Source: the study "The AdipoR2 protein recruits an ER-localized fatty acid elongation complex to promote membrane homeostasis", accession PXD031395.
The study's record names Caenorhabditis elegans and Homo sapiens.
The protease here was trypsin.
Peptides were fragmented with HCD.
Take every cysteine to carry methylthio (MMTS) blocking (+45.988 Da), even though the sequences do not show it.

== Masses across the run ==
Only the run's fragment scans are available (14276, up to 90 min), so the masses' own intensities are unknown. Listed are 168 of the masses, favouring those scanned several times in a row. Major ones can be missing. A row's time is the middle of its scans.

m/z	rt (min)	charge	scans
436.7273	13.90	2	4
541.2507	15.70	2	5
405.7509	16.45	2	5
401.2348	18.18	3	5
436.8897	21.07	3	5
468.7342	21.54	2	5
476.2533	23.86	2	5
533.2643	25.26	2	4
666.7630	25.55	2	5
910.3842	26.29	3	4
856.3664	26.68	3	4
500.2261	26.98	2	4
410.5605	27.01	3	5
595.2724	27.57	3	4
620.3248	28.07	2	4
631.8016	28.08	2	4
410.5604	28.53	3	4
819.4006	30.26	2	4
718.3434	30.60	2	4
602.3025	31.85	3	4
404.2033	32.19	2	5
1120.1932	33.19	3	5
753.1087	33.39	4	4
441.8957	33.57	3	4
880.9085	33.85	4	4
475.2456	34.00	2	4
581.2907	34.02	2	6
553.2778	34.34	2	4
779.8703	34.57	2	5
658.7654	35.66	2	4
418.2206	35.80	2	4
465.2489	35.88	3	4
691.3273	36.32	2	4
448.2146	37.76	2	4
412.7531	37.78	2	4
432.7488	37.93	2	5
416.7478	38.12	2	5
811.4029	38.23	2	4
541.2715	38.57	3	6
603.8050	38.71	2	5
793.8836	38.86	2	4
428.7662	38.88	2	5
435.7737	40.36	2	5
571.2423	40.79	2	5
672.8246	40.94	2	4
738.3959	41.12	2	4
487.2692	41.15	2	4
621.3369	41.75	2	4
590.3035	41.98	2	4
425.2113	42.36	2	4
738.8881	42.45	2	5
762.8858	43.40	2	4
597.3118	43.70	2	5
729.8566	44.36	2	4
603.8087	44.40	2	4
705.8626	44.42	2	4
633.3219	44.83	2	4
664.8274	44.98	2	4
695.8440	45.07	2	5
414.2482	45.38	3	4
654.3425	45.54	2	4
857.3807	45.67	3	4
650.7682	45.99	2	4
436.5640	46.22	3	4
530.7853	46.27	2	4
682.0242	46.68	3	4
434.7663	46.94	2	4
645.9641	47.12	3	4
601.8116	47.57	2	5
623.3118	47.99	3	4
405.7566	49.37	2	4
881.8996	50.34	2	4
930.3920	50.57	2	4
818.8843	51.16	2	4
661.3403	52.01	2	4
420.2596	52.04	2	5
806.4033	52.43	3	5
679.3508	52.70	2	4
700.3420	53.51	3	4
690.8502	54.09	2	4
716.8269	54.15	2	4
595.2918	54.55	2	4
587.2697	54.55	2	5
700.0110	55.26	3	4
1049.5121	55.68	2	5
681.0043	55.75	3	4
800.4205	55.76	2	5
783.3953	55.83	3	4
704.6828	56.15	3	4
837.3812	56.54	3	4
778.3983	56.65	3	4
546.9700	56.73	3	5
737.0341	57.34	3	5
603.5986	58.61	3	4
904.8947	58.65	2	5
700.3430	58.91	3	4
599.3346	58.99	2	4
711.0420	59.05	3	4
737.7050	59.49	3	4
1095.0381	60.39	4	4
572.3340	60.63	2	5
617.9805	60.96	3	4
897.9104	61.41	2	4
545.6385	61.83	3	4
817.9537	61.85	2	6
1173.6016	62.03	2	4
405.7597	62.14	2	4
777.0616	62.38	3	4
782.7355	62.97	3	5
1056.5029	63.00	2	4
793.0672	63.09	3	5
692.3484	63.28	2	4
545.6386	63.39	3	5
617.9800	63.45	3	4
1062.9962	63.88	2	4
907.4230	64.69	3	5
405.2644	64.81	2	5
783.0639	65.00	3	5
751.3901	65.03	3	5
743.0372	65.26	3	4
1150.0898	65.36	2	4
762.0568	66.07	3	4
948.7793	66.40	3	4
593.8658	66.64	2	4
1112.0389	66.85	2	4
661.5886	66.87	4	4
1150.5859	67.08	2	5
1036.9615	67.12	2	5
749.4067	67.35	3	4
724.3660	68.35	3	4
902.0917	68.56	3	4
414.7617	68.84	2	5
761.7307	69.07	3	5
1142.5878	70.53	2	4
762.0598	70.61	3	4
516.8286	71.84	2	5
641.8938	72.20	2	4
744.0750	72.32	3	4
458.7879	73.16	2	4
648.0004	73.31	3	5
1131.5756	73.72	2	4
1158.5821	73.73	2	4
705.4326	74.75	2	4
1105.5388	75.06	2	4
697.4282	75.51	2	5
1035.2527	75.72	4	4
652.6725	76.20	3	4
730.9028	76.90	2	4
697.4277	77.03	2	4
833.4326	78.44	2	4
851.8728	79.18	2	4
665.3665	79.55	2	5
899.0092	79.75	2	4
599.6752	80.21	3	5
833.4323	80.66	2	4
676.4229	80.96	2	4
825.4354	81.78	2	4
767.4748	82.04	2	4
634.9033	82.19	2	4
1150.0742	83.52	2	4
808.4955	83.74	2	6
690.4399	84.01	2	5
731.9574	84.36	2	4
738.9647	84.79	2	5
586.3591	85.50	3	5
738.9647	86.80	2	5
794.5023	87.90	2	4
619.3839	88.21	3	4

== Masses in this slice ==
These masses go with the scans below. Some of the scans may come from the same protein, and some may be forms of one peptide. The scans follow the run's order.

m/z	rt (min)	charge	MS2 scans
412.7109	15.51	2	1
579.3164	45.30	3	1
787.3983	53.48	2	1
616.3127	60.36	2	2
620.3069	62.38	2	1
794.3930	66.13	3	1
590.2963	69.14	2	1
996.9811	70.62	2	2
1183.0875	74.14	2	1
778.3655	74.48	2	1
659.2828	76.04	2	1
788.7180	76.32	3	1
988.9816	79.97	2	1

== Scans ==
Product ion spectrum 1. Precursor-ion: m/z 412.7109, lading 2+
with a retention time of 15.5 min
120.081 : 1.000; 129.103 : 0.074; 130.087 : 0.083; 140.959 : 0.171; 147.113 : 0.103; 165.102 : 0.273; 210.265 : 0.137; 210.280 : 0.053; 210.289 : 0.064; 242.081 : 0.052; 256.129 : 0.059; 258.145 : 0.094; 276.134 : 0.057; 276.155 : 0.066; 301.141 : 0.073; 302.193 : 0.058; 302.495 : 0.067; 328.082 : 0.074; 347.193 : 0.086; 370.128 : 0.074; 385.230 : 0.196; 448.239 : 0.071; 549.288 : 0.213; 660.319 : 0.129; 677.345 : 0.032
Ion assignments: y1 = 147.113; y2 = 276.155; y3 = 347.193; y4 = 448.239; y5 = 549.288; y6 = 677.345; b2 = 276.134; y1-18 = 129.103; y1-17 = 130.087; y2-18 = 258.145; y6-17 = 660.319; imm. F = 120.081
What it could be:
1. FQTTAEK | confident
Source protein: Large ribosomal subunit protein uL3 (rpl-3, P50880, Caenorhabditis elegans)

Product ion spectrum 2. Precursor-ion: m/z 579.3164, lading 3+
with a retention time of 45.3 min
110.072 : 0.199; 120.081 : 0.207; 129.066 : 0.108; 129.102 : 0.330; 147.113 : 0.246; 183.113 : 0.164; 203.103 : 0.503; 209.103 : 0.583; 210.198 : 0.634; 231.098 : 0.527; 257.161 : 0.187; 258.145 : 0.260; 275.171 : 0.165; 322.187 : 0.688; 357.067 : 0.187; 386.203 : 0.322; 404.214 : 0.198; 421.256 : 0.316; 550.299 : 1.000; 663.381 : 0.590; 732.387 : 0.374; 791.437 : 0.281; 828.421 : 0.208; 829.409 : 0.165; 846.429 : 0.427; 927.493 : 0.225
Ion assignments: y1 = 147.113; y2 = 275.171; y3 = 404.214; y7 = 732.387; y8 = 846.429; b2 = 209.103; b3 = 322.187; b4 = 421.256; b5 = 550.299; b6 = 663.381; b7 = 791.437; y1-18 = 129.102; y2-18 = 257.161; y2-17 = 258.145; y3-18 = 386.203; y8-18 = 828.421; y8-17 = 829.409; y9-18 = 927.493; imm. H = 110.072
What it could be:
1. AHLVEIQVNGGTIEQK | confident
Source protein: Large ribosomal subunit protein uL3 (rpl-3, P50880, Caenorhabditis elegans)

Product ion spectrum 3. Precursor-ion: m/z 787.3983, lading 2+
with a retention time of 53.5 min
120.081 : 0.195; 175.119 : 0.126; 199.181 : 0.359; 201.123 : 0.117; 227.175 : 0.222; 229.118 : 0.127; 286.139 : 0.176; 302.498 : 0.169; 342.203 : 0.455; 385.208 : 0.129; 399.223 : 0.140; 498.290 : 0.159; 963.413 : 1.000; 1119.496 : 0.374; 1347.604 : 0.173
Ion assignments: y1 = 175.119; y8 = 963.413; y10 = 1119.496; y12 = 1347.604; b2 = 227.175; b3 = 342.203; a2 = 199.181; ID-28 internal = 201.123; ID internal = 229.118; DIG internal = 286.139; DIGV internal = 385.208; IDIG internal = 399.223
What it could be:
1. LIDIGVPCNNKGER | probable
Source protein: Small ribosomal subunit protein uS2 (rps-0, P46769, Caenorhabditis elegans)

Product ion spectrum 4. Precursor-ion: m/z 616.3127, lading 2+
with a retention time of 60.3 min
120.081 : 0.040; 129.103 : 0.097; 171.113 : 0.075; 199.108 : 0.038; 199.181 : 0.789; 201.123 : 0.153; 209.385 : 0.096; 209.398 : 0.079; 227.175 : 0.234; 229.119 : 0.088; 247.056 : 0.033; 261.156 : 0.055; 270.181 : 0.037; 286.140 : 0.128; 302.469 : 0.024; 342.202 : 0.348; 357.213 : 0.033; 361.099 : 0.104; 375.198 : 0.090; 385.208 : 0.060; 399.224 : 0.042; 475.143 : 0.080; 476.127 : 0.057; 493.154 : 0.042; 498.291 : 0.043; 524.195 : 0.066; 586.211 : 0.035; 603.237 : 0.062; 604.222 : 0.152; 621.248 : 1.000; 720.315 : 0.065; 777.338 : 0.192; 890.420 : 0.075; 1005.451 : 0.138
Compared with scan 3, the neutral mass is about 342.17 Da lighter. Recurring here: scan 3's b2 and b3. Shifted by that mass: that scan's y8 to 621.248 (y5 here), y10 to 777.338 (y7 here), y12 to 1005.451 (y9 here).
Ion assignments: y2 = 261.156; y3 = 375.198; y4 = 524.195; y5 = 621.248; y6 = 720.315; y7 = 777.338; y8 = 890.420; y9 = 1005.451; b2 = 227.175; b3 = 342.202; y1-18 = 129.103; y5-17 = 604.222; a2 = 199.181; IG internal = 171.113; ID-28 internal = 201.123; ID internal = 229.119; PC internal = 247.056; IGV internal = 270.181; DIG internal = 286.140; PCN internal = 361.099; DIGV internal = 385.208; IDIG internal = 399.224; PCNN internal = 475.143
What it could be:
1. LIDIGVPCNNK | confident
Source protein: Small ribosomal subunit protein uS2 (rps-0, P46769, Caenorhabditis elegans)

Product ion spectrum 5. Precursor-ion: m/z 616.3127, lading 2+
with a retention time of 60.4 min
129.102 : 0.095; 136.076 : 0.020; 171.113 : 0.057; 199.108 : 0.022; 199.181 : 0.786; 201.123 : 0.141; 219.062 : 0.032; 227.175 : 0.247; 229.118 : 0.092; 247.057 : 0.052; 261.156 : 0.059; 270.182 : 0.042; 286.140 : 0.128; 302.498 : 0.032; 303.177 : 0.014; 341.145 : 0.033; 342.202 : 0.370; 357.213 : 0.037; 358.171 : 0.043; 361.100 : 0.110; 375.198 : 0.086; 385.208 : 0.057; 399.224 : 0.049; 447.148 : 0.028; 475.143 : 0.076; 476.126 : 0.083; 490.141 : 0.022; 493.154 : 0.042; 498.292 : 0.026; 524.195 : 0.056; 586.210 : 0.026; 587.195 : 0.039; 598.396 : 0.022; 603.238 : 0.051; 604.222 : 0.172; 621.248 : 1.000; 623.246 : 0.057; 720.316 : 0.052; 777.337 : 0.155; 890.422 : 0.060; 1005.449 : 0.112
The same precursor as scan 4 and at about the same time. Recurring here: scan 4's y2, y3, y4, y5, y6, y7, y8 and y9.
Ion assignments: y2 = 261.156; y3 = 375.198; y4 = 524.195; y5 = 621.248; y6 = 720.316; y7 = 777.337; y8 = 890.422; y9 = 1005.449; b2 = 227.175; b3 = 342.202; y1-18 = 129.102; y3-17 = 358.171; y5-17 = 604.222; a2 = 199.181; IG internal = 171.113; ID-28 internal = 201.123; PC-28 internal = 219.062; ID internal = 229.118; PC internal = 247.057; IGV internal = 270.182; DIG internal = 286.140; PCN internal = 361.100; DIGV internal = 385.208; IDIG internal = 399.224; PCNN internal = 475.143
What it could be:
1. LIDIGVPCNNK | confident
Source protein: Small ribosomal subunit protein uS2 (rps-0, P46769, Caenorhabditis elegans)

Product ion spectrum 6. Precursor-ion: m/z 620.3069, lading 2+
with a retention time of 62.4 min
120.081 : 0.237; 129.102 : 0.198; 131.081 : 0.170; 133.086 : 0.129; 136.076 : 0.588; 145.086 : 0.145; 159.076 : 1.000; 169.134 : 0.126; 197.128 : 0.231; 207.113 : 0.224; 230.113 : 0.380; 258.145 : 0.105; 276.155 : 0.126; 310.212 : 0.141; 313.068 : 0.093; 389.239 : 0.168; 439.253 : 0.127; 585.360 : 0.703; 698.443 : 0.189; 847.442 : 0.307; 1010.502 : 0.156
Ion assignments: y2 = 276.155; y3 = 389.239; y5 = 585.360; y6 = 698.443; y7 = 847.442; y8 = 1010.502; b2 = 159.076; b3 = 230.113; y1-18 = 129.102; y2-18 = 258.145; a2 = 131.081; PV-28 internal = 169.134; PV internal = 197.128; IPV internal = 310.212; YC internal = 313.068; PVIE internal = 439.253; imm. Y = 136.076
What it could be:
1. TGAYCIPVIEK | confident
Source protein: ATP-dependent RNA helicase cgh-1 (cgh-1, Q95YF3, Caenorhabditis elegans)

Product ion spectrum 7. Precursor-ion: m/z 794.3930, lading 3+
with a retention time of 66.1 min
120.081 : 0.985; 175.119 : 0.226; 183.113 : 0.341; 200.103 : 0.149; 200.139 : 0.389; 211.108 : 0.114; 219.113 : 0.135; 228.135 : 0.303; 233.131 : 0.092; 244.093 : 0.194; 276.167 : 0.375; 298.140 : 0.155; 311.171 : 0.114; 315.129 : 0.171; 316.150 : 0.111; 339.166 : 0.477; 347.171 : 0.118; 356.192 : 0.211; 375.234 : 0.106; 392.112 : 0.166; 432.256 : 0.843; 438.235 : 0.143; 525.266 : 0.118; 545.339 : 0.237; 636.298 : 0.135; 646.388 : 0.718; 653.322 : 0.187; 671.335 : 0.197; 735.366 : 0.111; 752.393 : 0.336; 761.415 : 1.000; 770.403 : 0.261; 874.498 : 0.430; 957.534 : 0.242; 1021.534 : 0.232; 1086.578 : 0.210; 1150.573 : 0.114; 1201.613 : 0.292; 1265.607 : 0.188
Ion assignments: y1 = 175.119; y2 = 276.167; y3 = 375.234; y4 = 432.256; y5 = 545.339; y6 = 646.388; y7 = 761.415; y8 = 874.498; y9 = 1021.534; y10 = 1150.573; y11 = 1265.607; b2 = 228.135; b3 = 356.192; b6 = 671.335; b7 = 770.403; y9-64 = 957.534; y10-64 = 1086.578; y11-64 = 1201.613; b2-17 = 211.108; b3-17 = 339.166; b4-17 = 438.235; b6-18 = 653.322; b7-18 = 752.393; a2 = 200.139; AQ internal = 200.103; FA internal = 219.113; QD internal = 244.093; VDT-18 internal = 298.140; AQD internal = 315.129; VDT internal = 316.150; FAQ internal = 347.171; DEM[Oxidation] internal = 392.112; imm. F = 120.081
What it could be:
1. QVQVDTVFAQDEM[Oxidation]IDTIGVTR | confident
Source protein: Large ribosomal subunit protein uL3 (rpl-3, P50880, Caenorhabditis elegans)

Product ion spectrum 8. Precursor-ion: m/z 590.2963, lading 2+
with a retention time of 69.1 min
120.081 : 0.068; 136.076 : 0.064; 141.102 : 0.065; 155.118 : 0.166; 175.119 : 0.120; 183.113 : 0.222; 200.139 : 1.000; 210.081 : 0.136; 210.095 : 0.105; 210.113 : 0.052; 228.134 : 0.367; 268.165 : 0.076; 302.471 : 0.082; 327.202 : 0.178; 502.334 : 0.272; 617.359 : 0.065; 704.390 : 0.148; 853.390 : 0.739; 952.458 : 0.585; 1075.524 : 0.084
Ion assignments: y1 = 175.119; y4 = 502.334; y5 = 617.359; y6 = 704.390; y7 = 853.390; y8 = 952.458; b2 = 228.134; b3 = 327.202; a2 = 200.139
What it could be:
1. NLVCSDLLTR | confident
Source protein: ATP-dependent RNA helicase cgh-1 (cgh-1, Q95YF3, Caenorhabditis elegans)

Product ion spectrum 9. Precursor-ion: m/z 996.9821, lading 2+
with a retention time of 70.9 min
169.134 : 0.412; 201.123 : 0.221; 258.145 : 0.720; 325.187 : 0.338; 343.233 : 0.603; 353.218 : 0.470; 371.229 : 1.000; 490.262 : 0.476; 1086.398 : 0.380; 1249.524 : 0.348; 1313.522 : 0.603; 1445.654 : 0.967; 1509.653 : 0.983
Ion assignments: y5 = 490.262; y10 = 1086.398; y13 = 1313.522; y15 = 1509.653; b2 = 201.123; b4 = 371.229; y3-17 = 258.145; y13-64 = 1249.524; y15-64 = 1445.654; b4-18 = 353.218; a4 = 343.233; PVGA internal = 325.187
What it could be:
1. ISLGLPVGAVM[Oxidation]NCADNTGAK | probable
Source protein: Large ribosomal subunit protein uL14 (rpl-23, P48158, Caenorhabditis elegans)

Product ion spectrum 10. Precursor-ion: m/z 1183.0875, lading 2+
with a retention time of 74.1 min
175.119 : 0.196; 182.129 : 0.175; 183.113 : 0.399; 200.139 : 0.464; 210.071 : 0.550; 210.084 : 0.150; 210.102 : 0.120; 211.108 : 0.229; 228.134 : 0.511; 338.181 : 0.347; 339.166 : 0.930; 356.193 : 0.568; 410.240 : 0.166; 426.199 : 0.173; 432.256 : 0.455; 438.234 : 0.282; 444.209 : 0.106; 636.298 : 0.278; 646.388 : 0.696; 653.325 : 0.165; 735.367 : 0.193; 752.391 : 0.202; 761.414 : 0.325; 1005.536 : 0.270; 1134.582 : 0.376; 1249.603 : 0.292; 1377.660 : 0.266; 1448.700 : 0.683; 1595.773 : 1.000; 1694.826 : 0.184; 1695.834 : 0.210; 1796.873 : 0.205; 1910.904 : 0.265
Compared with scan 7, the neutral mass is about 16.00 Da lighter. Shared peaks include scan 7's b2, b3, y1, y4, y6 and y7. Shifted by that mass: that scan's y9 to 1005.536, y10 to 1134.582, y11 to 1249.603.
Ion assignments: y1 = 175.119; y4 = 432.256; y6 = 646.388; y7 = 761.414; y9 = 1005.536; y10 = 1134.582; y11 = 1249.603; y12 = 1377.660; y13 = 1448.700; y14 = 1595.773; y15 = 1694.826; y17 = 1910.904; b2 = 228.134; b3 = 356.193; b2-17 = 211.108; b3-18 = 338.181; b3-17 = 339.166; b4-17 = 438.234; b6-18 = 653.325; b7-18 = 752.391; a2 = 200.139; QVDT internal = 444.209; y15+i = 1695.834
What it could be:
1. QVQVDTVFAQDEMIDTIGVTR | confident
Source protein: Large ribosomal subunit protein uL3 (rpl-3, P50880, Caenorhabditis elegans)

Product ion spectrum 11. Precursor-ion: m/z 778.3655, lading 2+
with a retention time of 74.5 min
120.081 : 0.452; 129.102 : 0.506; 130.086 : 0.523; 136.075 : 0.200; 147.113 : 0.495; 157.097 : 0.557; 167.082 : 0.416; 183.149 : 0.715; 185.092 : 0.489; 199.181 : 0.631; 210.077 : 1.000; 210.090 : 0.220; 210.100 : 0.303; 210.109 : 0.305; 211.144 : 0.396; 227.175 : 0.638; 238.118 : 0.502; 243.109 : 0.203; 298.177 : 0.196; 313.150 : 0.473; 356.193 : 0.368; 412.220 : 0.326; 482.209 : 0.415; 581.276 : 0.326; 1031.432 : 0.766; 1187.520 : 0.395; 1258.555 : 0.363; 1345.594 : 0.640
Ion assignments: y1 = 147.113; y4 = 482.209; y5 = 581.276; y9 = 1031.432; y11 = 1187.520; y12 = 1258.555; y13 = 1345.594; b2 = 211.144; b3 = 298.177; y1-18 = 129.102; y1-17 = 130.086; a2 = 183.149; GV internal = 157.097; PS-18 internal = 167.082; PS internal = 185.092; PSAG internal = 313.150; PSAGV internal = 412.220; imm. F = 120.081
What it could be:
1. LPSAGVGDMFVCSVK | confident
Source protein: Large ribosomal subunit protein uL14 (rpl-23, P48158, Caenorhabditis elegans)

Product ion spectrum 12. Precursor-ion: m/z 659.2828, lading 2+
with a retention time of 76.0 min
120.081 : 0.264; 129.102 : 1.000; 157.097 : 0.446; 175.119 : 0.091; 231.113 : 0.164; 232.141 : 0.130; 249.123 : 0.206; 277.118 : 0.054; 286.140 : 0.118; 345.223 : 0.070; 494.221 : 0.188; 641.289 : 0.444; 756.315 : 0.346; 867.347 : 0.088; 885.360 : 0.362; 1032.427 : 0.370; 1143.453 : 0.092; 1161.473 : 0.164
Ion assignments: y1 = 175.119; y2 = 232.141; y3 = 345.223; y4 = 494.221; y5 = 641.289; y6 = 756.315; y7 = 885.360; y8 = 1032.427; y9 = 1161.473; b2 = 157.097; b3 = 286.140; b10 = 1143.453; y7-18 = 867.347; a2 = 129.102; EF-28 internal = 249.123; EF internal = 277.118; imm. F = 120.081
What it could be:
1. GVEFEDFCLGR | confident
Source protein: ATP-dependent RNA helicase cgh-1 (cgh-1, Q95YF3, Caenorhabditis elegans)

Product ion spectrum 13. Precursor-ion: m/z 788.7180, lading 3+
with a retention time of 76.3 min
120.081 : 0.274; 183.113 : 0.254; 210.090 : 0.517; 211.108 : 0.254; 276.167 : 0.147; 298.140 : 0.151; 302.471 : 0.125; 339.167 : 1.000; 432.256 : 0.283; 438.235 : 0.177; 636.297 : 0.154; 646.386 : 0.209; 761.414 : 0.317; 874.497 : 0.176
Relative to scan 7, this peptide measures about 17.03 Da lighter. The peaks in common include that scan's y2, y4, y6, y7 and y8. Shifted by that mass: scan 7's b2 to 211.108, b3 to 339.167.
Ion assignments: y2 = 276.167; y4 = 432.256; y6 = 646.386; y7 = 761.414; y8 = 874.497; b2 = 211.108; b3 = 339.167; b4 = 438.235; b6-18 = 636.297; a2 = 183.113; imm. F = 120.081
What it could be:
1. [Gln->pyro-Glu]-QVQVDTVFAQDEM[Oxidation]IDTIGVTR | probable
Source protein: Large ribosomal subunit protein uL3 (rpl-3, P50880, Caenorhabditis elegans)

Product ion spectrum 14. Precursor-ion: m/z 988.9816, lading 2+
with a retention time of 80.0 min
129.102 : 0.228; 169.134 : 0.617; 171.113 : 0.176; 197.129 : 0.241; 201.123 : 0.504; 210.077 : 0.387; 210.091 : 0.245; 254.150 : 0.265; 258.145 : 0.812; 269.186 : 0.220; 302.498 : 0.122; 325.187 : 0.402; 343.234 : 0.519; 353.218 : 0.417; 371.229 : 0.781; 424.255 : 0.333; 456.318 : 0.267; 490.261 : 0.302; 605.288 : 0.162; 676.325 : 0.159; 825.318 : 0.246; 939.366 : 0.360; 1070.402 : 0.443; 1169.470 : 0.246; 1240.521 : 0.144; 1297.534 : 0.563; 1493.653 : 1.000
Relative to scan 9, this peptide measures about 16.00 Da lighter. Shared peaks include that scan's b2, b4 and y5. Shifted by that mass: that scan's y10 to 1070.402, y13 to 1297.534, y15 to 1493.653.
Ion assignments: y5 = 490.261; y6 = 605.288; y7 = 676.325; y8 = 825.318; y9 = 939.366; y10 = 1070.402; y11 = 1169.470; y12 = 1240.521; y13 = 1297.534; y15 = 1493.653; b2 = 201.123; b4 = 371.229; y1-18 = 129.102; y3-17 = 258.145; b4-18 = 353.218; a4 = 343.234; PV-28 internal = 169.134; LG internal = 171.113; PV internal = 197.129; PVG internal = 254.150; PVGA internal = 325.187; PVGAV internal = 424.255
What it could be:
1. ISLGLPVGAVMNCADNTGAK | confident
Source protein: Large ribosomal subunit protein uL14 (rpl-23, P48158, Caenorhabditis elegans)

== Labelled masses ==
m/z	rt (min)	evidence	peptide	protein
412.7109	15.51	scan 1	FQTTAEK	rpl-3
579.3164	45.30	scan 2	AHLVEIQVNGGTIEQK	rpl-3
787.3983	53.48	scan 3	LIDIGVPCNNKGER	rps-0
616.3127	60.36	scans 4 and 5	LIDIGVPCNNK	rps-0
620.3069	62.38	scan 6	TGAYCIPVIEK	cgh-1
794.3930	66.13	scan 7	QVQVDTVFAQDEM[Oxidation]IDTIGVTR	rpl-3
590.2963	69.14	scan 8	NLVCSDLLTR	cgh-1
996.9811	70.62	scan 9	ISLGLPVGAVM[Oxidation]NCADNTGAK	rpl-23
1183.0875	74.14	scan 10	QVQVDTVFAQDEMIDTIGVTR	rpl-3
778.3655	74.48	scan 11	LPSAGVGDMFVCSVK	rpl-23
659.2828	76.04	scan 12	GVEFEDFCLGR	cgh-1
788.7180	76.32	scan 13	[Gln->pyro-Glu]-QVQVDTVFAQDEM[Oxidation]IDTIGVTR	rpl-3
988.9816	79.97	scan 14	ISLGLPVGAVMNCADNTGAK	rpl-23

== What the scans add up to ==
- Scans 1, 2, 7, 10 and 13: 3 peptides of Large ribosomal subunit protein uL3 (rpl-3, P50880, Caenorhabditis elegans). These scans cover residues 178-193, 204-224 and 376-382 of its 401 residues.
- Scans 3, 4 and 5: 2 peptides of Small ribosomal subunit protein uS2 (rps-0, P46769, Caenorhabditis elegans). These scans cover residues 156-169 of its 276 residues.
- Scans 6, 8 and 12: 3 peptides of ATP-dependent RNA helicase cgh-1 (cgh-1, Q95YF3, Caenorhabditis elegans). These scans cover residues 42-52, 94-104 and 333-342 of its 430 residues.
- Scans 9, 11 and 14: 2 peptides of Large ribosomal subunit protein uL14 (rpl-23, P48158, Caenorhabditis elegans). These scans cover residues 16-35 and 52-66 of its 140 residues.